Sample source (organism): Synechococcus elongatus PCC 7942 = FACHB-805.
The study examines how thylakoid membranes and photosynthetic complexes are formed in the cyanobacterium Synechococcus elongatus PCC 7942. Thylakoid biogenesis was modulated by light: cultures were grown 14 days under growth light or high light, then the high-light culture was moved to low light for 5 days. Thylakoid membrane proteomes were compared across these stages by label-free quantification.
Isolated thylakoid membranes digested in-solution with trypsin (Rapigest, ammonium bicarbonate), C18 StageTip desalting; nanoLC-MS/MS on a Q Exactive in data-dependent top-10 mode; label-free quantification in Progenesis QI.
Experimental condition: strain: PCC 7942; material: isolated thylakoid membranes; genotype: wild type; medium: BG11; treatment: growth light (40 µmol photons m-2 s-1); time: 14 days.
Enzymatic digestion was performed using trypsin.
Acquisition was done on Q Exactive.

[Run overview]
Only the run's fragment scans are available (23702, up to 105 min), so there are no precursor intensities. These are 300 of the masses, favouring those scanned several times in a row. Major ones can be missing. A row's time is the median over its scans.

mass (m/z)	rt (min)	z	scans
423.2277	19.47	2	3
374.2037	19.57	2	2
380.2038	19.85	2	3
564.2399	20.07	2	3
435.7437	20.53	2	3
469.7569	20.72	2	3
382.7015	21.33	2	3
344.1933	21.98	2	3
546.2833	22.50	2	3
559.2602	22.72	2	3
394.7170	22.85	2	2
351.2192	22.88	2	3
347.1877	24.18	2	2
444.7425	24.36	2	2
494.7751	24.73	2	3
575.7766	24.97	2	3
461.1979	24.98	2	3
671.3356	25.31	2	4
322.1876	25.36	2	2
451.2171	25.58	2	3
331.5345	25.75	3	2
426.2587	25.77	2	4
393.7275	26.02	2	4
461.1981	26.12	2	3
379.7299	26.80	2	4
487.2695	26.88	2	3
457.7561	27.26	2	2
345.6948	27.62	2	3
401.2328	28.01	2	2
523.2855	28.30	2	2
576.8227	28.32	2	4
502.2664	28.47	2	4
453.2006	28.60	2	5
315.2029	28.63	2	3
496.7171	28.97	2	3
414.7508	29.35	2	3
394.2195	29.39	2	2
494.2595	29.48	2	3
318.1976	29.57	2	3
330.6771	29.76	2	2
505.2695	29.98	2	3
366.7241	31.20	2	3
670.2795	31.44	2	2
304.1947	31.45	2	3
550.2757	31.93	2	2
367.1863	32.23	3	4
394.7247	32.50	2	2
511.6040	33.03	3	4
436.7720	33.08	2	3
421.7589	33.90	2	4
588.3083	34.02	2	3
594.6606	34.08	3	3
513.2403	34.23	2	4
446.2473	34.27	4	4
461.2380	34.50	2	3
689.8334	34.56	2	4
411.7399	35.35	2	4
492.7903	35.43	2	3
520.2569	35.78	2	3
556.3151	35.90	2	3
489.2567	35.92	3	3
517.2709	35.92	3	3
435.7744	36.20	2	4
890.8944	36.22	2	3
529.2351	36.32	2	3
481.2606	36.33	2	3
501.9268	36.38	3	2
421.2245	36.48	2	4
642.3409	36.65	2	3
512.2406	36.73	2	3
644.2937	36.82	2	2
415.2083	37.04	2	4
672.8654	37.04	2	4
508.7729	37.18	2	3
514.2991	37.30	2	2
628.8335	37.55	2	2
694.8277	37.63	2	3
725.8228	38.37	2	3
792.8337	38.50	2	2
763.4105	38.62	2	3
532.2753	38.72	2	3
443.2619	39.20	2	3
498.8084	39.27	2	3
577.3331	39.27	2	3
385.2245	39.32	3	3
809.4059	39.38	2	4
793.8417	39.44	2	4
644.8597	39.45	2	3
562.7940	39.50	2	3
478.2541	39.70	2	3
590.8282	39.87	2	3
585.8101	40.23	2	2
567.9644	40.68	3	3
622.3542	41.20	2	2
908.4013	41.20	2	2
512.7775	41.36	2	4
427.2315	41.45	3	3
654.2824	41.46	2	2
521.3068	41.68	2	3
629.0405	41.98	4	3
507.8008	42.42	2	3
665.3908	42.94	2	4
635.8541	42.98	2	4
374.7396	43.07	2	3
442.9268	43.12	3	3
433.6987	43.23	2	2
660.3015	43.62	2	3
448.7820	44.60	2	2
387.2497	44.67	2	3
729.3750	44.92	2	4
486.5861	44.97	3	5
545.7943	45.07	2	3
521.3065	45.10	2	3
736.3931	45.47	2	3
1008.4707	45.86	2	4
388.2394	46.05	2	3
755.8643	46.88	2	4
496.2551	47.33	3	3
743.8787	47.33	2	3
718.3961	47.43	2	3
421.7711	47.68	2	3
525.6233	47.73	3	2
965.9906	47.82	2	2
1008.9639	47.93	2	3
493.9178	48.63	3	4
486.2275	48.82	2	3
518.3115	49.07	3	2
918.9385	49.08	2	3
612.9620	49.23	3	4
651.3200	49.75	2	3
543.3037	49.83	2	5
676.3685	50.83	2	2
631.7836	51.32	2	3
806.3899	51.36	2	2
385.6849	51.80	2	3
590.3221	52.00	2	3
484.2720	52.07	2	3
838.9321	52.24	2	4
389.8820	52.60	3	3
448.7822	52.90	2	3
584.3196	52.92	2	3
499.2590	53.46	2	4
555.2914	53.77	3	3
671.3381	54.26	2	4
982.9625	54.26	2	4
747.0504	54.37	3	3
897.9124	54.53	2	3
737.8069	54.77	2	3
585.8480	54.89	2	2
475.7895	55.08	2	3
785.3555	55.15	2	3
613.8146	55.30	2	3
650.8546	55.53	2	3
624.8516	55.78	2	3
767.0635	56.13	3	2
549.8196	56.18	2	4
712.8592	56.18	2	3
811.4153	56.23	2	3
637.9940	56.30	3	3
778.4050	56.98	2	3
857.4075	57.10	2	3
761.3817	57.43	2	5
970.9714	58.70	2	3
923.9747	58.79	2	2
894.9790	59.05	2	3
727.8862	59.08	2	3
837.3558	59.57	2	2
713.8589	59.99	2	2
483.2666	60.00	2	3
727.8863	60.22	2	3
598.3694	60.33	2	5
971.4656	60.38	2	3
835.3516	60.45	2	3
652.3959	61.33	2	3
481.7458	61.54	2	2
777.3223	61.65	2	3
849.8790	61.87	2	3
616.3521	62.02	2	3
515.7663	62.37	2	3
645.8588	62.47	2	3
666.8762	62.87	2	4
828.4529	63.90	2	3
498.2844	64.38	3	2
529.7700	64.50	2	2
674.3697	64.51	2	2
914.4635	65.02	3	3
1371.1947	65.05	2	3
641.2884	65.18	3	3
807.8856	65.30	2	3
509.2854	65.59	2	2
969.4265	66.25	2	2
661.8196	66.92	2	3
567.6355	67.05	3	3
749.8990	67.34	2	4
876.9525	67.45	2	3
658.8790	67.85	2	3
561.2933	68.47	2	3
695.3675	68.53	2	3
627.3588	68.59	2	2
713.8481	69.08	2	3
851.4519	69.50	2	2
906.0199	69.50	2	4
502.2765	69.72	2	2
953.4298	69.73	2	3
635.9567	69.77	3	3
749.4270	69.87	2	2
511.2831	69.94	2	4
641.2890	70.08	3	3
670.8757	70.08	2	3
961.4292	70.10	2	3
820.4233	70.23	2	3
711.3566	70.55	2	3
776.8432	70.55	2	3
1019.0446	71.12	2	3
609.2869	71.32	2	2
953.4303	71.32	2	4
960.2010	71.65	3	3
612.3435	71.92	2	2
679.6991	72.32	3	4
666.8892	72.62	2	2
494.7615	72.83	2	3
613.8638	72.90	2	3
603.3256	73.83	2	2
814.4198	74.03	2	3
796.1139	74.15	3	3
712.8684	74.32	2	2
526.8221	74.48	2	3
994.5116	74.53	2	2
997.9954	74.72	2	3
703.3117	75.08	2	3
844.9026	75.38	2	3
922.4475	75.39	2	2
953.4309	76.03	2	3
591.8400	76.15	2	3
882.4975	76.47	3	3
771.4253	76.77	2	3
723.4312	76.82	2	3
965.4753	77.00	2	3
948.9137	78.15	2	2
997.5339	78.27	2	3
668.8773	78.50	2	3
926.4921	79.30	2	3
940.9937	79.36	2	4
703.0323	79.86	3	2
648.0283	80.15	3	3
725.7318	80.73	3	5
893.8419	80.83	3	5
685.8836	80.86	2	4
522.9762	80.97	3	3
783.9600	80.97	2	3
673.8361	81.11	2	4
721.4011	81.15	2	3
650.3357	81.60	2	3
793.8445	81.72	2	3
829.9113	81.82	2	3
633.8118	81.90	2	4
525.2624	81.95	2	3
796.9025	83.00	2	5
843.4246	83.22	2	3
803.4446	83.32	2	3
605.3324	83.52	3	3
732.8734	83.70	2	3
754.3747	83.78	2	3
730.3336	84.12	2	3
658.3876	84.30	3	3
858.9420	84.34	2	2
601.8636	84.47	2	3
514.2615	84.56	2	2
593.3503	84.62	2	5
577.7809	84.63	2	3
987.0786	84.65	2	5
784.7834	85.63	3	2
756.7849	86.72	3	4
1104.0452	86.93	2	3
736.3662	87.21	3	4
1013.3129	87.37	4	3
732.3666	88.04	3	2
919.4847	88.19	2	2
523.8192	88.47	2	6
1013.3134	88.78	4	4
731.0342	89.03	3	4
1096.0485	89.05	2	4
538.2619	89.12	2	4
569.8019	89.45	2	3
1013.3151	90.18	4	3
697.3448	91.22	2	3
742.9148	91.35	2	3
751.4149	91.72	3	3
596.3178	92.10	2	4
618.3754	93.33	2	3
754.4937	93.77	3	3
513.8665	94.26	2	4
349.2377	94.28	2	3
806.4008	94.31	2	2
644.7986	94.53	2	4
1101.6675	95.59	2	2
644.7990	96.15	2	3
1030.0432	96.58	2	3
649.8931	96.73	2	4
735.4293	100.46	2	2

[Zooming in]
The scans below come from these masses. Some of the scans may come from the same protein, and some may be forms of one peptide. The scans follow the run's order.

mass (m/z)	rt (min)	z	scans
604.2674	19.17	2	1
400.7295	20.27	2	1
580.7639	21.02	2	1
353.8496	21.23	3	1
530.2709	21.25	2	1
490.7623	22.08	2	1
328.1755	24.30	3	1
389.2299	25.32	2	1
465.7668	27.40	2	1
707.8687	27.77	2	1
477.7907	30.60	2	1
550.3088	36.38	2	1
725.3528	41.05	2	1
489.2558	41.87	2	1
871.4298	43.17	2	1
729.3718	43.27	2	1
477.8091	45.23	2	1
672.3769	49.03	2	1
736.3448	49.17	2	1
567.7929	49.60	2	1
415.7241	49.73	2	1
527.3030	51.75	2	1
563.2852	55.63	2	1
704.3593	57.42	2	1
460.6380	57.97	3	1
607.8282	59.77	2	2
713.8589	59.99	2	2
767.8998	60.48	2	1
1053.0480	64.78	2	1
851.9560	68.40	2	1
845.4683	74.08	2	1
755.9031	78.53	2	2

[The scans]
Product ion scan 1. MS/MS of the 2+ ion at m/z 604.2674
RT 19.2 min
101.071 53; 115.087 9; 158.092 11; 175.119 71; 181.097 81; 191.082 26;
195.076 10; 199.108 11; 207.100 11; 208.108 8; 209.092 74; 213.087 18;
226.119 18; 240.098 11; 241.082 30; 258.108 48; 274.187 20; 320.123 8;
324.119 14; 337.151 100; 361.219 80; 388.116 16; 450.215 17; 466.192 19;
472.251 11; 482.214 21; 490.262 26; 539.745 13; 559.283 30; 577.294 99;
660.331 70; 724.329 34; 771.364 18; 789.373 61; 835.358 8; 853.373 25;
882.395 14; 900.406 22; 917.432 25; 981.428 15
Peak assignments: y1 +R = 175.119, y2 +V = 274.187, y3 +S = 361.219, y4 +E = 490.262, y5 +S = 577.294, y6 +M(+15.99) = 724.329, y7 +E = 853.373, y8 +Q = 981.428, y9++ +P = 539.745, y1-NH3 = 158.092, y4-H2O = 472.251, y5-H2O = 559.283, y6-CH4SO = 660.331, y7-CH4SO = 789.373, y7-H2O = 835.358, y8-CH4SO = 917.432, y8-H2O++ = 482.214, b2-H2O = 209.092, b3-H2O = 337.151, b4-H2O = 466.192, a2 = 199.108, int. PQ = 226.119, int. QE-H2O = 240.098, int. QE = 258.108, Q immonium = 101.071
Peptide: EPQEM(+15.99)SESVR (0.99)
Source protein: NAD(P)H-quinone oxidoreductase subunit 2 (ndhB, P29801)

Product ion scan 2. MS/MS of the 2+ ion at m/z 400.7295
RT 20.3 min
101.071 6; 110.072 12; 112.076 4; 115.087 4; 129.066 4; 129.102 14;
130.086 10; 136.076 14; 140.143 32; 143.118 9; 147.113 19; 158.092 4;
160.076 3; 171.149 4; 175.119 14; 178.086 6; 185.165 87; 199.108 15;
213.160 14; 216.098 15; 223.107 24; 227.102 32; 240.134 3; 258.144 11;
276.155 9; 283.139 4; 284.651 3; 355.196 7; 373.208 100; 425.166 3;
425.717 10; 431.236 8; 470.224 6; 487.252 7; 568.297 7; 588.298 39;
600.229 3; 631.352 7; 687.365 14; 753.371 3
Peak assignments: y1 +K = 147.113, y2 +E = 276.155, y3 +P = 373.208, y4 +N = 487.252, y5 +T = 588.298, y6 +V = 687.365, b2 +LV = 213.160, y1-H2O = 129.102, y1-NH3 = 130.086, y2-H2O = 258.144, y3-H2O = 355.196, y4-NH3 = 470.224, a2 = 185.165, int. PE-CO = 199.108, int. TN = 216.098, int. PE = 227.102
Peptide: LVTNPEK (0.99)
Source protein: arsenite-transporting ATPase (Synpcc7942_1259, Q31NT0)

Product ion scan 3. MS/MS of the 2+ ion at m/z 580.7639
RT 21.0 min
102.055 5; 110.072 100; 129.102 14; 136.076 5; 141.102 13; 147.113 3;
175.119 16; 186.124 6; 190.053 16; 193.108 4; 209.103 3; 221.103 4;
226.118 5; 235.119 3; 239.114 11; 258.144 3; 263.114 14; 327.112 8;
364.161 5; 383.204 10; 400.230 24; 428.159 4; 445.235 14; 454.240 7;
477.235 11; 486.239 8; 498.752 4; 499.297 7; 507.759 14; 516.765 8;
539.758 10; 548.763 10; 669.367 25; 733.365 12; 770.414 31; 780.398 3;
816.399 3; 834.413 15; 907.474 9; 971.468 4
Peak assignments: y1 +R = 175.119, y3 +PQ = 400.230, y4 +V = 499.297, y6 +SM(+15.99) = 733.365, y7 +T = 834.413, y8 +H = 971.468, y8++ = 486.239, b1 +(+42.01)-M(+15.99) = 190.053, b2 +H = 327.112, b3 +T = 428.159, y3-NH3 = 383.204, y6-CH4SO = 669.367, y7-CH4SO = 770.414, y7-H2O = 816.399, y8-CH4SO = 907.474, y8-CH4SO++ = 454.240, y8-H2O++ = 477.235, b2-CH4SO = 263.114, b3-CH4SO = 364.161, prec-CH4SO++ = 548.763, int. HT-H2O = 221.103, int. PQ = 226.118, int. HT = 239.114, H immonium = 110.072
Peptide: (+42.01)-M(+15.99)HTSM(+15.99)VPQR (0.99)
Source protein: DUF3102 domain-containing protein (Synpcc7942_1798, Q31M91)

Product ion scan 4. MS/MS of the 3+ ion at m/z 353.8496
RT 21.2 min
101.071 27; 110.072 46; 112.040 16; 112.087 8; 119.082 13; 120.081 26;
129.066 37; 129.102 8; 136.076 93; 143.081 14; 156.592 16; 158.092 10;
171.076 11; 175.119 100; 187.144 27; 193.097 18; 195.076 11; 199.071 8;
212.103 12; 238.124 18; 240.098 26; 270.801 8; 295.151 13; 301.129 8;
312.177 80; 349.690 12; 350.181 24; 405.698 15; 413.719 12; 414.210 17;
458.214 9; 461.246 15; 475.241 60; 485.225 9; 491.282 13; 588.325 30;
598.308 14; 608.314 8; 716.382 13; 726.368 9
Peak assignments: y1 +R = 175.119, y2 +H = 312.177, y2++ = 156.592, y3 +Y = 475.241, y3++ = 238.124, y4 +L = 588.325, y5 +Q = 716.382, y1-NH3 = 158.092, y2-NH3 = 295.151, y3-NH3 = 458.214, y5-NH3++ = 350.181, y6-NH3++ = 414.210, b2-NH3 = 199.071, int. YH = 301.129, Q immonium = 101.071, H immonium = 110.072, R-NH3 immonium = 112.087, Y immonium = 136.076
Peptide: NTQQLYHR (0.99)
Source protein: DUF3102 domain-containing protein (Synpcc7942_1798, Q31M91)

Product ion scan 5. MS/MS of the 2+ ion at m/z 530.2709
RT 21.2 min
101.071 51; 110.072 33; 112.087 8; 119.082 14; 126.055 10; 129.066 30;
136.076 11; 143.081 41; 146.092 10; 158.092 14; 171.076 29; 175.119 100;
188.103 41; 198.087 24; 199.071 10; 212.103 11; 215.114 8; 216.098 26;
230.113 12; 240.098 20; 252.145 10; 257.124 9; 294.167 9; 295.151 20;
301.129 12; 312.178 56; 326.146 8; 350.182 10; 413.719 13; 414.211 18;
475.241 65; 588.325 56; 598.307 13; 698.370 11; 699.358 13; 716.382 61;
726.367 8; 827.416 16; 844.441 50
The same neutral mass as scan 4, in a different charge state and at about the same time. The peaks in common include scan 4's y1, y2, y3, y4 and y5.
Peak assignments: y1 +R = 175.119, y2 +H = 312.178, y3 +Y = 475.241, y4 +L = 588.325, y5 +Q = 716.382, y6 +Q = 844.441, b2 +NT = 216.098, y1-NH3 = 158.092, y2-H2O = 294.167, y2-NH3 = 295.151, y5-NH3 = 699.358, y5-NH3++ = 350.182, y6-NH3 = 827.416, y6-NH3++ = 414.211, b2-H2O = 198.087, b2-NH3 = 199.071, b3-H2O = 326.146, a2 = 188.103, int. TQ-H2O = 212.103, int. TQ = 230.113, int. QQ = 257.124, int. YH = 301.129, Q immonium = 101.071, H immonium = 110.072, R-NH3 immonium = 112.087, Y immonium = 136.076
Peptide: NTQQLYHR (0.99)
Source protein: DUF3102 domain-containing protein (Synpcc7942_1798, Q31M91)

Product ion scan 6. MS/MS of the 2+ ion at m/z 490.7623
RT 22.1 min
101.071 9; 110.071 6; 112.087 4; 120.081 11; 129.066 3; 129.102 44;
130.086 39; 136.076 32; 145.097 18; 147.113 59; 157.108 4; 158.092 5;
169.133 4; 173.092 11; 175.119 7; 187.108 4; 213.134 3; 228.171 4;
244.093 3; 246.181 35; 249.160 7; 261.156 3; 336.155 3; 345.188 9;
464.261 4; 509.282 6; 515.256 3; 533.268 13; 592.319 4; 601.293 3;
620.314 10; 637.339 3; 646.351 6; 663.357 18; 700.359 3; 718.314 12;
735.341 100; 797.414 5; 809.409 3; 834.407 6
Peak assignments: y1 +K = 147.113, y2 +V = 246.181, b3 +RTS = 345.188, b5 +FQ = 620.314, b6 +D = 735.341, b7 +V = 834.407, y1-H2O = 129.102, y1-NH3 = 130.086, y2-H2O = 228.171, b6-NH3 = 718.314, a5 = 592.319, int. QD = 244.093, int. TSF = 336.155, Q immonium = 101.071, R-NH3 immonium = 112.087, F immonium = 120.081
Peptide: RTSFQDVK (0.95)
Source protein: Pentapeptide repeat (Synpcc7942_1361, Q31NH8)

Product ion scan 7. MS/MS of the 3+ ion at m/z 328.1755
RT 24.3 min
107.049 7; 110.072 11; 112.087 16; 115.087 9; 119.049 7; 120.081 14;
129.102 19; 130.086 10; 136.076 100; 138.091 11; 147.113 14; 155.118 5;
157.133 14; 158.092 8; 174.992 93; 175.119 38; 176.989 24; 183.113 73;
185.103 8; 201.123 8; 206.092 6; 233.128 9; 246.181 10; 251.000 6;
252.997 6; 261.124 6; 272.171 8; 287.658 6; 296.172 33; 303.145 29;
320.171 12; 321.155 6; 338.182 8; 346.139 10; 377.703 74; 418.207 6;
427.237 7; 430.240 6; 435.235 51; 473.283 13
Peak assignments: y1 +R = 175.119, y2 +Y = 338.182, y3 +P = 435.235, y4++ +R = 296.172, y5++ +Y = 377.703, y6++ +V = 427.237, y1-NH3 = 158.092, y2-H2O = 320.171, y2-NH3 = 321.155, y3-NH3 = 418.207, y4-NH3++ = 287.658, a2 = 201.123, int. PY-CO = 233.128, int. PY = 261.124, R-NH3 immonium = 112.087, Y immonium = 136.076
Peptide: EVYRPYR (0.99)
Source protein: DUF3102 domain-containing protein (Synpcc7942_1798, Q31M91)

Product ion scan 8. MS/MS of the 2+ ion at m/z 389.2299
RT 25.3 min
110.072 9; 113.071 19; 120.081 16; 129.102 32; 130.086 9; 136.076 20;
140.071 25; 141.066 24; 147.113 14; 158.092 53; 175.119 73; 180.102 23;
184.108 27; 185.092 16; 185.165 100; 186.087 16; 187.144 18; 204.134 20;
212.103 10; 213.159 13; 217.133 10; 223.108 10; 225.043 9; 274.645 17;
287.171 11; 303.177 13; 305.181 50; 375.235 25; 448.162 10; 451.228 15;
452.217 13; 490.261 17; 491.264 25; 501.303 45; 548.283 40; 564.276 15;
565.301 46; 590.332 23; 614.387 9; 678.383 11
Peak assignments: y1 +K = 147.113, y2 +G = 204.134, y3 +T = 305.181, y4 +M(+15.99) = 452.217, y5 +L = 565.301, y6 +I = 678.383, b2 +VI = 213.159, y1-H2O = 129.102, y1-NH3 = 130.086, y3-H2O = 287.171, y5-CH4SO = 501.303, y6-CH4SO = 614.387, a2 = 185.165
Peptide: VILM(+15.99)TGK (0.98)
Source protein: arsenite-transporting ATPase (Synpcc7942_1259, Q31NT0)

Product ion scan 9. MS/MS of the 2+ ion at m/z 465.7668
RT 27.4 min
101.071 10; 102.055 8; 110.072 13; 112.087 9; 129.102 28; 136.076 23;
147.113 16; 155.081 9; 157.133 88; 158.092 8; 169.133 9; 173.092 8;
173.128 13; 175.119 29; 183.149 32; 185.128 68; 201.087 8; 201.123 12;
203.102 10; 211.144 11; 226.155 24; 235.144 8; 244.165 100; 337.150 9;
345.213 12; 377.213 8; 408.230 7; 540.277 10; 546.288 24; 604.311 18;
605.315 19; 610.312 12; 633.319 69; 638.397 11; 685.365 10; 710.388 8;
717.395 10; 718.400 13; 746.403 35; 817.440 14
Peak assignments: y1 +K = 147.113, y2 +P = 244.165, y3 +T = 345.213, y6 +GGS = 546.288, y7 +S = 633.319, y8 +L = 746.403, y9 +A = 817.440, b2 +LA = 185.128, y1-H2O = 129.102, y2-H2O = 226.155, a2 = 157.133, int. LS-CO = 173.128, int. LS = 201.123
Peptide: LALSGGSTPK (0.99)
Source protein: 6-phosphogluconolactonase (pgl, Q31QV8)

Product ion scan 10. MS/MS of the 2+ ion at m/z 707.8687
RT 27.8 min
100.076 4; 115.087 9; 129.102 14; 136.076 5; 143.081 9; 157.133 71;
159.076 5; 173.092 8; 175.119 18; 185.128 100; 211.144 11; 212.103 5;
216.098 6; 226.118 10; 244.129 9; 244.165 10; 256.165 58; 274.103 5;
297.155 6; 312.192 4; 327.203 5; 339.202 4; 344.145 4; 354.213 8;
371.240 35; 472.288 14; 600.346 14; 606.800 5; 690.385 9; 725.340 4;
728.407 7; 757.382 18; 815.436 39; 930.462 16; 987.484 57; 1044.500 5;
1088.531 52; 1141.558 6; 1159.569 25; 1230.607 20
Peak assignments: y1 +R = 175.119, y3 +PV = 371.240, y4 +T = 472.288, y5 +Q = 600.346, y6 +Q = 728.407, y7 +S = 815.436, y8 +D = 930.462, y9 +G = 987.484, y10 +T = 1088.531, y11 +A = 1159.569, y12 +A = 1230.607, b2 +AL = 185.128, b3 +A = 256.165, b4 +A = 327.203, b11 = 1044.500, y3-NH3 = 354.213, y12-H2O++ = 606.800, a2 = 157.133, int. AA-CO = 115.087, int. AA = 143.081, int. TG = 159.076, int. AT = 173.092, int. SQ = 216.098, int. AAT-H2O = 226.118, int. AAT = 244.129, int. TGD = 274.103
Peptide: ALAATGDSQQTPVR (0.99)
Source protein: 6-phosphogluconolactonase (pgl, Q31QV8)

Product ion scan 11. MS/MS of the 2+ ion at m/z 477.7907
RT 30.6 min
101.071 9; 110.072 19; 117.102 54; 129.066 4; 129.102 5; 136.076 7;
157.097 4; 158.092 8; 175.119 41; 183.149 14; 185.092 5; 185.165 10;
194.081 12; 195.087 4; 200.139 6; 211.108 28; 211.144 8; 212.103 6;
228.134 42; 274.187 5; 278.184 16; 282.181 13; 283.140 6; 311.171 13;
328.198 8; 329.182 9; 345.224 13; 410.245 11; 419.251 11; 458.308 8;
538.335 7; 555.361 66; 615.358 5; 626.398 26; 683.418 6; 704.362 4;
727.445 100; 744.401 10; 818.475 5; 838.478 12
Peak assignments: y1 +R = 175.119, y2 +V = 274.187, y3 +A = 345.224, y4 +I = 458.308, y5 +P = 555.361, y5++ = 278.184, y6 +A = 626.398, y7 +T = 727.445, b2 +VQ = 228.134, b3 +T = 329.182, y1-NH3 = 158.092, y3-NH3 = 328.198, y5-NH3 = 538.335, y8-NH3 = 838.478, y8-H2O++ = 419.251, b2-NH3 = 211.108, b3-H2O = 311.171, a2 = 200.139, int. PI-CO = 183.149, int. PI = 211.144, int. API = 282.181, Q immonium = 101.071
Peptide: VQTAPIAVR (0.99)
Source protein: Asparaginase (Synpcc7942_0166, Q31RX1)

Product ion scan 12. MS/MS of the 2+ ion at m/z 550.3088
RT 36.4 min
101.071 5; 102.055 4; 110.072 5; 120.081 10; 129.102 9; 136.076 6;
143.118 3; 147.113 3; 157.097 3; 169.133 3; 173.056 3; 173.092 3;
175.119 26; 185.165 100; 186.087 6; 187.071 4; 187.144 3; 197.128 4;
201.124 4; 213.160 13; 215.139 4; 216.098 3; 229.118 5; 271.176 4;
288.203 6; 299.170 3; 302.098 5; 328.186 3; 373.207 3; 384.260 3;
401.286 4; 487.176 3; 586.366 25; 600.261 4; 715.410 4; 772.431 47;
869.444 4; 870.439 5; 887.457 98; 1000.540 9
Peak assignments: none made
Peptide: unidentified

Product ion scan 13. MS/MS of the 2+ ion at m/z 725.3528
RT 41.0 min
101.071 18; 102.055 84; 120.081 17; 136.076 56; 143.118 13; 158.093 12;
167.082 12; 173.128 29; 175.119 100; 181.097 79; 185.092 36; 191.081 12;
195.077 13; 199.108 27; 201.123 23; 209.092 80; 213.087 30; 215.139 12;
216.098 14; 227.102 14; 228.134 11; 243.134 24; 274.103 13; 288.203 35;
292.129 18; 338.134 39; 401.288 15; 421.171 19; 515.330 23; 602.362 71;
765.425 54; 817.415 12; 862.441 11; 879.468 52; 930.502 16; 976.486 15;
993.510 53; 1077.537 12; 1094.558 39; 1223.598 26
Peak assignments: y1 +R = 175.119, y2 +I = 288.203, y3 +L = 401.288, y4 +N = 515.330, y5 +S = 602.362, y6 +Y = 765.425, y7 +N = 879.468, y8 +N = 993.510, y9 +T = 1094.558, y10 +E = 1223.598, b2 +EP = 227.102, y1-NH3 = 158.093, y7-NH3 = 862.441, y8-NH3 = 976.486, y9-NH3 = 1077.537, b2-H2O = 209.092, b3-H2O = 338.134, a1 = 102.055, a2 = 199.108, int. TN = 216.098, int. NL = 228.134, Y immonium = 136.076
Peptide: EPETNNYSNLIR (0.99)
Source protein: Pentapeptide repeat (Synpcc7942_1361, Q31NH8)

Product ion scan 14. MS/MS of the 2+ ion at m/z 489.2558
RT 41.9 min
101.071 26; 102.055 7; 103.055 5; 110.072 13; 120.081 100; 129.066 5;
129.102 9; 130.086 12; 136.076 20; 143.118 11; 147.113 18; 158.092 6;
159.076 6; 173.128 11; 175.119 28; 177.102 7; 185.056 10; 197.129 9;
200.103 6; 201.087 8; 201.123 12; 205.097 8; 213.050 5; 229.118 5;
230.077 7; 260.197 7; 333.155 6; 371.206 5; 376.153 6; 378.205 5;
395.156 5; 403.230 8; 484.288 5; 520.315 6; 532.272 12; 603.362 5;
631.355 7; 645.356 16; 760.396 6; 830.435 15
Peak assignments: y1 +R = 175.119, y3 +LD = 403.230, y4 +E = 532.272, y5 +L = 645.356, y7 +GQ = 830.435, b2 +FG = 205.097, b3 +Q = 333.155, y1-NH3 = 158.092, y6-H2O++ = 378.205, a2 = 177.102, int. LD-CO = 201.123, int. LD = 229.118, Q immonium = 101.071, E immonium = 102.055, F immonium = 120.081
Peptide: FGQLELDR (0.99)
Source protein: DUF3102 domain-containing protein (Synpcc7942_1798, Q31M91)

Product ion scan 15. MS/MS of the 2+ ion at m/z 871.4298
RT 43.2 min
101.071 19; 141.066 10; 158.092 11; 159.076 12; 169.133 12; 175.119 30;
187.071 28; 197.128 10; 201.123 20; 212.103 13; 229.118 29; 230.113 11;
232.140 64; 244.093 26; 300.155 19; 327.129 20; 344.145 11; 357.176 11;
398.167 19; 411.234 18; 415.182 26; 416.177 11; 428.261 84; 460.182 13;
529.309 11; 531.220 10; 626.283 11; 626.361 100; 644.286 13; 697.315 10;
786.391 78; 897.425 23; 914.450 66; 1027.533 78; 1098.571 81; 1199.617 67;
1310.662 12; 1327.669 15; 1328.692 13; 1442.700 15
Peak assignments: y1 +R = 175.119, y2 +G = 232.140, y4 +PV = 428.261, y5 +T = 529.309, y6 +P = 626.361, y7 +C(+57.02) = 786.391, y8 +Q = 914.450, y9 +L = 1027.533, y10 +A = 1098.571, y11 +T = 1199.617, y12 +Q = 1327.669, y13 +D = 1442.700, b2 +AD = 187.071, b3 +I = 300.155, b4 +D = 415.182, b6 +QT = 644.286, y1-NH3 = 158.092, y4-NH3 = 411.234, y8-NH3 = 897.425, y12-NH3 = 1310.662, b6-H2O = 626.283, b7-H2O = 697.315, a2 = 159.076, int. PV-CO = 169.133, int. PV = 197.128, int. DI-CO = 201.123, int. QT-H2O = 212.103, int. DI = 229.118, int. QT = 230.113, int. DQ = 244.093, int. DID = 344.145, int. IDQ = 357.176, int. DQTA = 416.177, Q immonium = 101.071
Peptide: ADIDQTALQC(+57.02)PTPVGR (0.99)
Source protein: Asparaginase (Synpcc7942_0166, Q31RX1)

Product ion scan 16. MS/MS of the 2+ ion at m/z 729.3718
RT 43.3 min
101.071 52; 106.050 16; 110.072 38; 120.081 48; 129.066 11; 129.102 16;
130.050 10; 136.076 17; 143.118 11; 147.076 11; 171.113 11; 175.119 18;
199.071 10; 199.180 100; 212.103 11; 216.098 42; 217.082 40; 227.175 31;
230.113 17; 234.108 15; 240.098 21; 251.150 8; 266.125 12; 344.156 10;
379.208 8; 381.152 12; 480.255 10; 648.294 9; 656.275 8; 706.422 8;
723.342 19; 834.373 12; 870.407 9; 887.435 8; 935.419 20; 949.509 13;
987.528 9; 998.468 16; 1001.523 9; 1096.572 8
Peak assignments: y1 +S = 106.050, y2 +Q = 234.108, b2 +LI = 227.175, b6 = 706.422, b8 +QD = 949.509, b9 +F = 1096.572, y2-H2O = 216.098, y2-NH3 = 217.082, y3-H2O = 344.156, a2 = 199.180, int. TQ-H2O = 212.103, int. TQ = 230.113, int. LH = 251.150, int. HQ = 266.125, int. QLH = 379.208, int. HQD = 381.152, int. TQLH = 480.255, Q immonium = 101.071, H immonium = 110.072, F immonium = 120.081
Peptide: LITQLHQDFQQS (0.99)
Source protein: DUF3102 domain-containing protein (Synpcc7942_1798, Q31M91)

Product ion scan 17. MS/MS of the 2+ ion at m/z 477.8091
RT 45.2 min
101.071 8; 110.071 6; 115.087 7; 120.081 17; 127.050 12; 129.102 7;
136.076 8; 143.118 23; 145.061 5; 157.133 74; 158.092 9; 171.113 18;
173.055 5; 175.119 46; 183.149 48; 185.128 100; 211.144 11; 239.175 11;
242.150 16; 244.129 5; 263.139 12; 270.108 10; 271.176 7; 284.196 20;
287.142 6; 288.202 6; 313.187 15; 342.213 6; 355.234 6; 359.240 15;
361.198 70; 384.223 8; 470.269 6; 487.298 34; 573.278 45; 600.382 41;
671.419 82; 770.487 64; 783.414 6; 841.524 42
Peak assignments: y1 +R = 175.119, y2 +L = 288.202, y3 +A = 359.240, y4 +Q = 487.298, y5 +I = 600.382, y6 +A = 671.419, y7 +V = 770.487, y8 +A = 841.524, b2 +IA = 185.128, b3 +V = 284.196, b4 +A = 355.234, y1-NH3 = 158.092, y2-NH3 = 271.176, y3-NH3 = 342.213, y4-NH3 = 470.269, a2 = 157.133, int. AV-CO = 143.118, int. AV = 171.113, int. IQ = 242.150, int. AIQ = 313.187, int. AIQA = 384.223, Q immonium = 101.071
Peptide: IAVAIQALR (0.99)
Source protein: Asparaginase (Synpcc7942_0166, Q31RX1)

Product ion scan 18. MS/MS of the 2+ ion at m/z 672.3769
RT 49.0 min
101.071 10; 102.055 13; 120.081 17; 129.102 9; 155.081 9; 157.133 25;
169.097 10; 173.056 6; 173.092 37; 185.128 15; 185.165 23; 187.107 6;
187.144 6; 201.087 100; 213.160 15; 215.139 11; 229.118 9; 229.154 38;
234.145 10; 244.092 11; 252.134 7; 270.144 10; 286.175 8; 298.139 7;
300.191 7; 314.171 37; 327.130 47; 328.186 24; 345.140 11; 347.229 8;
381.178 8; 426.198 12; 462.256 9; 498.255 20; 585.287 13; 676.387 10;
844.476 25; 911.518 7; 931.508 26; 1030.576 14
Peak assignments: y2 +SK = 234.145, y3 +I = 347.229, y4 +D = 462.256, y6 +TL = 676.387, y8 +PA = 844.476, y9 +S = 931.508, y10 +V = 1030.576, b2 +AE = 201.087, b3 +I = 314.171, y1-H2O = 129.102, a2 = 173.092, a3 = 286.175, int. PA = 169.097, int. IV-CO = 185.165, int. VS = 187.107, int. TL-CO = 187.144, int. IV = 213.160, int. TL = 215.139, int. LD = 229.118, int. PAT-H2O = 252.134, int. PAT = 270.144, int. IVS = 300.191, int. PATLD = 498.255, E immonium = 102.055
Peptide: AEIVSPATLDISK (0.99)
Source protein: DUF3102 domain-containing protein (Synpcc7942_1798, Q31M91)

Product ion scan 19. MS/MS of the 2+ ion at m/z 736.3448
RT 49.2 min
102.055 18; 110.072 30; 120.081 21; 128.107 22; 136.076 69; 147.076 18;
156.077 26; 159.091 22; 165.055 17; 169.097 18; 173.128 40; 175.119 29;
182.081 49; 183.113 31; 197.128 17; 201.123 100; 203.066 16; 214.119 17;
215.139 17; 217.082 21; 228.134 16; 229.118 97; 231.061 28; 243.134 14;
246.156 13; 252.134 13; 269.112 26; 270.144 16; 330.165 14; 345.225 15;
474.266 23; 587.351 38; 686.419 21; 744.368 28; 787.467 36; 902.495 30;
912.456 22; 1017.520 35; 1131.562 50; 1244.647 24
Peak assignments: none made
Peptide: no reliable match

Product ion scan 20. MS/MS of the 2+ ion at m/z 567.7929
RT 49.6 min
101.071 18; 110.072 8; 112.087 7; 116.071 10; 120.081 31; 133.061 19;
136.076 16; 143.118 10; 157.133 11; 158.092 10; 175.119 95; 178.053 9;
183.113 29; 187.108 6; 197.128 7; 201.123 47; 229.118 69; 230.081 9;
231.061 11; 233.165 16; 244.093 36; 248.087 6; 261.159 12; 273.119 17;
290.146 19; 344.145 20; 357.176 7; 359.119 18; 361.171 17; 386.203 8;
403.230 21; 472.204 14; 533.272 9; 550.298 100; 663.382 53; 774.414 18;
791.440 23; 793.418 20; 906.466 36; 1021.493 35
Peak assignments: y1 +R = 175.119, y2 +D = 290.146, y3 +I = 403.230, y4 +F = 550.298, y5 +I = 663.382, y6 +Q = 791.440, y7 +D = 906.466, y8 +D = 1021.493, b2 +LD = 229.118, b3 +D = 344.145, b4 +Q = 472.204, y1-NH3 = 158.092, y2-NH3 = 273.119, y3-NH3 = 386.203, y4-NH3 = 533.272, y6-NH3 = 774.414, a2 = 201.123, int. DD = 231.061, int. IF-CO = 233.165, int. DQ = 244.093, int. IF = 261.159, int. DQI = 357.176, int. DDQ = 359.119, Q immonium = 101.071, R-NH3 immonium = 112.087, F immonium = 120.081
Peptide: LDDQIFIDR (0.99)
Source protein: DUF3102 domain-containing protein (Synpcc7942_1798, Q31M91)

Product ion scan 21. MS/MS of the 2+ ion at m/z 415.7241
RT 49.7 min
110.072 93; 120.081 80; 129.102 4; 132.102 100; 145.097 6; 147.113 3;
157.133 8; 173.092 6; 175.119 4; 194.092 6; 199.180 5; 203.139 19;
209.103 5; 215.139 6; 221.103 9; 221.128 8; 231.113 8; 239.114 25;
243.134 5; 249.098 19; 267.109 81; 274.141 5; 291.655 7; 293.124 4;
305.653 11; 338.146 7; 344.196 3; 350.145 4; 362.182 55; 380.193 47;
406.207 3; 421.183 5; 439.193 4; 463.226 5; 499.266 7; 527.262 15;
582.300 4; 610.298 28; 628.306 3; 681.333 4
Peak assignments: y1 +L = 132.102, y2 +A = 203.139, b2 +HE = 267.109, b3 +L = 380.193, b4 +F = 527.262, b5 +T = 628.306, b2-H2O = 249.098, b3-H2O = 362.182, b5-H2O = 610.298, b5-H2O++ = 305.653, b6-H2O = 681.333, a2 = 239.114, a4 = 499.266, int. TA-CO = 145.097, int. TA = 173.092, int. EL-CO = 215.139, int. EL = 243.134, H immonium = 110.072, F immonium = 120.081
Peptide: HELFTAL (0.98)
Source protein: DUF3102 domain-containing protein (Synpcc7942_1798, Q31M91)

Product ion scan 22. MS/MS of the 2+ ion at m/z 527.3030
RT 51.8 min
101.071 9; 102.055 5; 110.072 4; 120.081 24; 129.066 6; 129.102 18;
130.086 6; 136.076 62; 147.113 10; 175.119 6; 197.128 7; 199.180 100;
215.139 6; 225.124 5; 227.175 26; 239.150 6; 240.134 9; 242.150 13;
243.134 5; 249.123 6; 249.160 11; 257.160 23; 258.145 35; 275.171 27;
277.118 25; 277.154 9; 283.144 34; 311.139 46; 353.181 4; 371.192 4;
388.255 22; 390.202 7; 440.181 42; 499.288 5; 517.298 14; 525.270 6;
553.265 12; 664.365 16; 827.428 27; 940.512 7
Peak assignments: y1 +K = 147.113, y2 +Q = 275.171, y3 +I = 388.255, y4 +E = 517.298, y5 +F = 664.365, y6 +Y = 827.428, y7 +L = 940.512, b2 +IL = 227.175, y1-H2O = 129.102, y1-NH3 = 130.086, y2-H2O = 257.160, y2-NH3 = 258.145, y4-H2O = 499.288, a2 = 199.180, int. EI-CO = 215.139, int. EI-H2O = 225.124, int. IQ = 242.150, int. EI = 243.134, int. FE-CO = 249.123, int. LY-CO = 249.160, int. FE = 277.118, int. LY = 277.154, int. YF-CO = 283.144, int. YF = 311.139, int. EIQ-H2O = 353.181, int. EIQ = 371.192, int. FEI = 390.202, int. YFE = 440.181, int. LYFE = 553.265, Q immonium = 101.071, E immonium = 102.055, F immonium = 120.081, Y immonium = 136.076
Peptide: ILYFEIQK (0.99)
Source protein: DUF3102 domain-containing protein (Synpcc7942_1798, Q31M91)

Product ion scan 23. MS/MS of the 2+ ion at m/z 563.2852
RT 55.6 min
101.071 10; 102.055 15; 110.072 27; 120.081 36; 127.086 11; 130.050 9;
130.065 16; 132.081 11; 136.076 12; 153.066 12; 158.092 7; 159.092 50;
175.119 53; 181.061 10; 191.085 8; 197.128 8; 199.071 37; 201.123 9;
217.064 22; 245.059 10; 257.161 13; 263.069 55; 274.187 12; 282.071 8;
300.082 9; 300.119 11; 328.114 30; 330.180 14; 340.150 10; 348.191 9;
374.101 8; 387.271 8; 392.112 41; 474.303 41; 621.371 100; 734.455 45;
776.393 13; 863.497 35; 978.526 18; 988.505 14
Peak assignments: y1 +R = 175.119, y2 +V = 274.187, y3 +L = 387.271, y4 +S = 474.303, y5 +F = 621.371, y6 +I = 734.455, y7 +E = 863.497, y8 +D = 978.526, b2 +M(+15.99)D = 263.069, b3 +E = 392.112, y1-NH3 = 158.092, y2-NH3 = 257.161, b2-CH4SO = 199.071, b2-H2O = 245.059, b3-CH4SO = 328.114, b3-H2O = 374.101, int. SL = 201.123, int. IFS-H2O = 330.180, int. IFS = 348.191, E immonium = 102.055, F immonium = 120.081
Peptide: M(+15.99)DEIFSLVR (0.99)
Source protein: arsenite-transporting ATPase (Synpcc7942_1259, Q31NT0)

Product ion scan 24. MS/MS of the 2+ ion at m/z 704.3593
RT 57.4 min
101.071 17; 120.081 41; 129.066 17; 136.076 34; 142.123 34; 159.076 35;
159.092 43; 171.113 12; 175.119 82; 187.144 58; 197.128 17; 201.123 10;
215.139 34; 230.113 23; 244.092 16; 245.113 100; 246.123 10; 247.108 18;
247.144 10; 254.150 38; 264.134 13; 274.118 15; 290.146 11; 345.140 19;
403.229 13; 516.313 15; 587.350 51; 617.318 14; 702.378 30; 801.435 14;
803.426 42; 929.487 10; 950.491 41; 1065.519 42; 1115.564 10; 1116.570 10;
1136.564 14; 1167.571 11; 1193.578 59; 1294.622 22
Peak assignments: y1 +R = 175.119, y2 +D = 290.146, y3 +I = 403.229, y4 +I = 516.313, y5 +A = 587.350, y6 +D = 702.378, y7 +T = 803.426, y8 +F = 950.491, y9 +D = 1065.519, y10 +A = 1136.564, y11 +G = 1193.578, y12 +T = 1294.622, b2 +IT = 215.139, b2-H2O = 197.128, b3-H2O = 254.150, a2 = 187.144, int. GA-CO = 101.071, int. GA = 129.066, int. TG = 159.076, int. TGA = 230.113, int. GAD = 244.092, int. TGAD = 345.140, F immonium = 120.081
Peptide: ITGADFTDAIIDR (0.99)
Source protein: Pentapeptide repeat (Synpcc7942_1361, Q31NH8)

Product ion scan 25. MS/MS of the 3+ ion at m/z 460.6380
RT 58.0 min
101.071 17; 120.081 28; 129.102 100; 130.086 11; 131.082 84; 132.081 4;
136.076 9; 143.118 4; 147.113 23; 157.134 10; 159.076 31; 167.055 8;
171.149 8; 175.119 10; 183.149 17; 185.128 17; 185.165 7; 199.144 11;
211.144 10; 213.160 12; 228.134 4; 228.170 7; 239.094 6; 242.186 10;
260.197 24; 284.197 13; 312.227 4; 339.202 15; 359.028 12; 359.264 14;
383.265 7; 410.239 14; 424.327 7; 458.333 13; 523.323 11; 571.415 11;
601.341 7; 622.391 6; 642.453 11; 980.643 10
Peak assignments: y1 +K = 147.113, y2 +L = 260.197, y3 +V = 359.264, y4 +V = 458.333, y5 +L = 571.415, y6 +A = 642.453, y9 +PLQ = 980.643, b2 +SA = 159.076, y1-H2O = 129.102, y1-NH3 = 130.086, y2-H2O = 242.186, a2 = 131.082, int. ALV = 284.197, int. LVV = 312.227, int. PLQ = 339.202, int. ALVV = 383.265, int. PLQA = 410.239, int. PLQAL = 523.323, int. PLQALV = 622.391, Q immonium = 101.071
Peptide: SALKPLQALVVLK (0.99)
Source protein: Asparaginase (Synpcc7942_0166, Q31RX1)

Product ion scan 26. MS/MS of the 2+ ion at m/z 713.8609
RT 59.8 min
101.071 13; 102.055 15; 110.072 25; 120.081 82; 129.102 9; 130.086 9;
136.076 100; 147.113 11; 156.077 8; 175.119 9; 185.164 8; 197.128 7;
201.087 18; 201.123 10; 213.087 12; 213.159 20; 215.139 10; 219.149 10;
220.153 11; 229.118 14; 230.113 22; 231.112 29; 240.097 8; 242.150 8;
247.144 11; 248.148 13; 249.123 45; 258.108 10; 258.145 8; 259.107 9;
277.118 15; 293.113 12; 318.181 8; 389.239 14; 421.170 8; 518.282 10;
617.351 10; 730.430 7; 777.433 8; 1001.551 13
Peak assignments: y1 +K = 147.113, y3 +LE = 389.239, y4 +E = 518.282, y5 +V = 617.351, y6 +L = 730.430, b2 +EF = 277.118, y1-H2O = 129.102, y1-NH3 = 130.086, y2-H2O = 258.145, b2-H2O = 259.107, a1 = 102.055, a2 = 249.123, int. LV-CO = 185.164, int. VE-CO = 201.123, int. LV = 213.159, int. VE = 229.118, int. EQ-CO = 230.113, int. EQ-H2O = 240.097, int. QL = 242.150, int. EQ = 258.108, int. YE = 293.113, int. YEQ = 421.170, Q immonium = 101.071, F immonium = 120.081, Y immonium = 136.076
Peptide: EFYEQLVELEK (0.99)
Source protein: arsenite-transporting ATPase (Synpcc7942_1259, Q31NT0)

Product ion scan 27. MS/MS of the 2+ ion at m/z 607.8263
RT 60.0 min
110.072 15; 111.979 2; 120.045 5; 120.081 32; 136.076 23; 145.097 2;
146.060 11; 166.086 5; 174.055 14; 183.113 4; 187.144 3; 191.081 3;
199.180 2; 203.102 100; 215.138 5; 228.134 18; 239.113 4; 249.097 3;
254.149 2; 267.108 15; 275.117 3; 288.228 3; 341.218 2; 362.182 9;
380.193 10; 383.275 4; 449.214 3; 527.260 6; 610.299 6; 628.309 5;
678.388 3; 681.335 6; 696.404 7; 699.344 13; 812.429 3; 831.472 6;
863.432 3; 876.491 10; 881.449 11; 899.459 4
Against scan 21, this peptide measures about 384.20 Da heavier. Shared peaks include scan 21's b2, b3, b4 and b5.
Peak assignments: y2 +PS = 203.102, b2 +HE = 267.108, b3 +L = 380.193, b4 +F = 527.260, b5 +T = 628.309, b6 +A = 699.344, b7 +L = 812.429, b8 +S = 899.459, b2-H2O = 249.097, b3-H2O = 362.182, b5-H2O = 610.299, b6-H2O = 681.335, b8-H2O = 881.449, a2 = 239.113, H immonium = 110.072, F immonium = 120.081
Peptide: HELFTALSIPS (0.99)
Source protein: DUF3102 domain-containing protein (Synpcc7942_1798, Q31M91)

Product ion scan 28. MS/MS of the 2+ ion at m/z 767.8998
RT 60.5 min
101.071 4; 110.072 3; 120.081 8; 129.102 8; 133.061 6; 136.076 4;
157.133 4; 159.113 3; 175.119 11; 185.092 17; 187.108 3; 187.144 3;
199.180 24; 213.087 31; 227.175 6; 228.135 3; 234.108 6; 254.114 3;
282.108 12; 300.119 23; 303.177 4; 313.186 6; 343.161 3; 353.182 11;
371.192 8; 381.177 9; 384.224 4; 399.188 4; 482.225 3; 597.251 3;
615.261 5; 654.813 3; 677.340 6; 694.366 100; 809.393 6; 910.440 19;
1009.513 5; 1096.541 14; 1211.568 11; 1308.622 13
Peak assignments: y1 +R = 175.119, y2 +Q = 303.177, y5 +PFF = 694.366, y6 +D = 809.393, y7 +T = 910.440, y8 +V = 1009.513, y9 +S = 1096.541, y10 +D = 1211.568, y11 +P = 1308.622, y11++ = 654.813, b2 +II = 227.175, y5-NH3 = 677.340, a2 = 199.180, int. SV-CO = 159.113, int. PD-CO = 185.092, int. SV = 187.108, int. PD = 213.087, int. PDS-H2O = 282.108, int. PDS = 300.119, int. PDSV = 399.188, int. PDSVTD = 615.261, Q immonium = 101.071, F immonium = 120.081
Peptide: IIPDSVTDPFFQR (0.99)
Source protein: arsenite-transporting ATPase (Synpcc7942_1259, Q31NT0)

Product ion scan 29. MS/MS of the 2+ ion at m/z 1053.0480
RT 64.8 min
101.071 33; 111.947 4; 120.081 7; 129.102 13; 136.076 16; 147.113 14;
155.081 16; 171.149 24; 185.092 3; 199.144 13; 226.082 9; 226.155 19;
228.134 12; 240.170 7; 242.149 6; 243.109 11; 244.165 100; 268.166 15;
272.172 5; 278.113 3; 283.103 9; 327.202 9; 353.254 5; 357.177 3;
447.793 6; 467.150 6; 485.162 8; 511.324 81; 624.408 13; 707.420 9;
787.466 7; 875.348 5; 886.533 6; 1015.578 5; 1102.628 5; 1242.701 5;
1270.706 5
Peak assignments: y1 +K = 147.113, y2 +P = 244.165, y5 +PGI = 511.324, y6 +L = 624.408, y7 +Y = 787.466, y8 +V = 886.533, y9 +E = 1015.578, y11 +NL = 1242.701, b2 +VV = 199.144, b3 +Q = 327.202, y1-H2O = 129.102, y2-H2O = 226.155, a2 = 171.149, int. PG = 155.081, int. VQ = 228.134, int. QN = 243.109, int. LPG = 268.166, int. YN = 278.113, int. NLE = 357.177, Q immonium = 101.071, Y immonium = 136.076
Peptide: VVQNGSDYNLEVYLPGIPK (0.99)
Source protein: arsenite-transporting ATPase (Synpcc7942_1259, Q31NT0)

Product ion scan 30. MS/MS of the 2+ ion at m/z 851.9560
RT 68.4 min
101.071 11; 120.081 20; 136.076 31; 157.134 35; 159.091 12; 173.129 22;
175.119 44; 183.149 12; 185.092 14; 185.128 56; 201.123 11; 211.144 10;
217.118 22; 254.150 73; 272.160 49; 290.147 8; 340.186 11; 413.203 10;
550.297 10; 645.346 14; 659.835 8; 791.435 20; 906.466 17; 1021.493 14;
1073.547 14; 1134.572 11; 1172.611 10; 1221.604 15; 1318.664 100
Relative to scan 20, this peptide measures about 568.33 Da heavier. Recurring here: scan 20's y1, y2, y4, y6, y7 and y8.
Peak assignments: y1 +R = 175.119, y2 +D = 290.147, y4 +FI = 550.297, y6 +QI = 791.435, y7 +D = 906.466, y8 +D = 1021.493, y9 +L = 1134.572, y10 +S = 1221.604, y11 +P = 1318.664, y11++ = 659.835, b2 +AL = 185.128, b3 +S = 272.160, b3-H2O = 254.150, a2 = 157.134, int. LS-CO = 173.129, int. IP-CO = 183.149, int. PS = 185.092, int. LS = 201.123, int. IP = 211.144, int. PSLD = 413.203, Q immonium = 101.071, F immonium = 120.081
Peptide: ALSIPSLDDQIFIDR (0.99)
Source protein: DUF3102 domain-containing protein (Synpcc7942_1798, Q31M91)

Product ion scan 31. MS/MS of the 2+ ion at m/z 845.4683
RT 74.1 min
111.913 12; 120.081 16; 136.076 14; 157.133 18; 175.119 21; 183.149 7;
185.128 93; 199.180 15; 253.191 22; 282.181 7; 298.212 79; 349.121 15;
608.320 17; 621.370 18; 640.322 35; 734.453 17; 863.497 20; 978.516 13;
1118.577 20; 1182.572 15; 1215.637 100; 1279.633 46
Relative to scan 23, this peptide measures about 564.37 Da heavier. The peaks in common include scan 23's y1, y5, y6, y7 and y8.
Peak assignments: y1 +R = 175.119, y5 = 621.370, y6 +I = 734.453, y7 +E = 863.497, y8 +D = 978.516, y10 +GM(+15.99) = 1182.572, y11 +P = 1279.633, y11++ = 640.322, b2 +LA = 185.128, b3 +I = 298.212, y10-CH4SO = 1118.577, y11-CH4SO = 1215.637, y11-CH4SO++ = 608.320, a2 = 157.133, F immonium = 120.081
Peptide: LAILPGM(+15.99)DEIFSLVR (0.99)
Source protein: arsenite-transporting ATPase (Synpcc7942_1259, Q31NT0)

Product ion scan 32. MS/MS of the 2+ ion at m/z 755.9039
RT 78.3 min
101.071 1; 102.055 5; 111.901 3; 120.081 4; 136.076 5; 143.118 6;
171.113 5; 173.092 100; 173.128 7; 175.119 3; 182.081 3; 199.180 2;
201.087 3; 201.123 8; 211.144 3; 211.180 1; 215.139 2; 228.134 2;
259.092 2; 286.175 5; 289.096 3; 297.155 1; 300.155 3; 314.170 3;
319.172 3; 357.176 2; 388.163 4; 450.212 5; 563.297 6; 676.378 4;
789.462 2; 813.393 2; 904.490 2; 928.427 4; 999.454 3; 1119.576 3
Peak assignments: y2 +PG = 173.092, y3 +L = 286.175, b2 +GL = 171.113, b3 +E = 300.155, b4 +G = 357.176, b9 = 928.427, a2 = 143.118, int. EA = 201.087, int. LP = 211.144, int. EE = 259.092, int. IEA = 314.170, E immonium = 102.055
Peptide: GLEGIEAEELAILPG (0.85)
Source protein: arsenite-transporting ATPase (Synpcc7942_1259, Q31NT0)

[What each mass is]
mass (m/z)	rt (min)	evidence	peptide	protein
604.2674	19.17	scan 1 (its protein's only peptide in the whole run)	EPQEM(+15.99)SESVR	ndhB (rests on one peptide)
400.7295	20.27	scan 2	LVTNPEK	arsenite-transporting ATPase (Q31NT0)
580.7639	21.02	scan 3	(+42.01)-M(+15.99)HTSM(+15.99)VPQR	DUF3102 domain-containing protein (Q31M91)
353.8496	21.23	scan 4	NTQQLYHR	DUF3102 domain-containing protein (Q31M91)
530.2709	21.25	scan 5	NTQQLYHR	DUF3102 domain-containing protein (Q31M91)
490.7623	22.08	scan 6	RTSFQDVK	Pentapeptide repeat (Q31NH8)
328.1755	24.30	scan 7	EVYRPYR	DUF3102 domain-containing protein (Q31M91)
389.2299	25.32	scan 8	VILM(+15.99)TGK	arsenite-transporting ATPase (Q31NT0)
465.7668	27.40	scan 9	LALSGGSTPK	pgl
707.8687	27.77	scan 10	ALAATGDSQQTPVR	pgl
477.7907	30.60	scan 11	VQTAPIAVR	Asparaginase (Q31RX1)
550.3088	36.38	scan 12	no label	-
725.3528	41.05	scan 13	EPETNNYSNLIR	Pentapeptide repeat (Q31NH8)
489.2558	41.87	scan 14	FGQLELDR	DUF3102 domain-containing protein (Q31M91)
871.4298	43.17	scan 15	ADIDQTALQC(+57.02)PTPVGR	Asparaginase (Q31RX1)
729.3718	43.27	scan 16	LITQLHQDFQQS	DUF3102 domain-containing protein (Q31M91)
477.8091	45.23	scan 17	IAVAIQALR	Asparaginase (Q31RX1)
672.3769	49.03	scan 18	AEIVSPATLDISK	DUF3102 domain-containing protein (Q31M91)
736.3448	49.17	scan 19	no label	-
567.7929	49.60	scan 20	LDDQIFIDR	DUF3102 domain-containing protein (Q31M91)
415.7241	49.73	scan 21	HELFTAL	DUF3102 domain-containing protein (Q31M91)
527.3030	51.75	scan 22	ILYFEIQK	DUF3102 domain-containing protein (Q31M91)
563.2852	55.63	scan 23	M(+15.99)DEIFSLVR	arsenite-transporting ATPase (Q31NT0)
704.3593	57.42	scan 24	ITGADFTDAIIDR	Pentapeptide repeat (Q31NH8)
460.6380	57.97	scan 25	SALKPLQALVVLK	Asparaginase (Q31RX1)
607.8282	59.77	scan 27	HELFTALSIPS	DUF3102 domain-containing protein (Q31M91)
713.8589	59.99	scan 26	EFYEQLVELEK	arsenite-transporting ATPase (Q31NT0)
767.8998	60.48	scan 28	IIPDSVTDPFFQR	arsenite-transporting ATPase (Q31NT0)
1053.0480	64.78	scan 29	VVQNGSDYNLEVYLPGIPK	arsenite-transporting ATPase (Q31NT0)
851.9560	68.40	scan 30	ALSIPSLDDQIFIDR	DUF3102 domain-containing protein (Q31M91)
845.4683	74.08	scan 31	LAILPGM(+15.99)DEIFSLVR	arsenite-transporting ATPase (Q31NT0)
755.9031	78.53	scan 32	GLEGIEAEELAILPG	arsenite-transporting ATPase (Q31NT0)

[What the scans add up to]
- Scans 2, 8, 23, 26, 28, 29, 31 and 32: 8 peptides of arsenite-transporting ATPase (Synpcc7942_1259, Q31NT0). These scans cover residues 3-9, 92-115, 193-203, 215-221, 249-261 and 323-341 of its 392 residues.
- Scans 3, 4, 5, 7, 14, 16, 18, 20, 21, 22, 27 and 30: 11 peptides of DUF3102 domain-containing protein (Synpcc7942_1798, Q31M91). These scans cover residues 1-22, 29-36, 90-109, 151-158, 166-185 and 193-199 of its 208 residues.
- Scans 6, 13 and 24: 3 peptides of Pentapeptide repeat (Synpcc7942_1361, Q31NH8). These scans cover residues 31-42 and 119-139 of its 167 residues.
- Scans 9 and 10: 2 peptides of 6-phosphogluconolactonase (pgl, Q31QV8). These scans cover residues 38-47 and 205-218 of its 239 residues.
- Scans 11, 15, 17 and 25: 4 peptides of Asparaginase (Synpcc7942_0166, Q31RX1). These scans cover residues 7-15, 54-66, 104-119 and 274-282 of its 317 residues.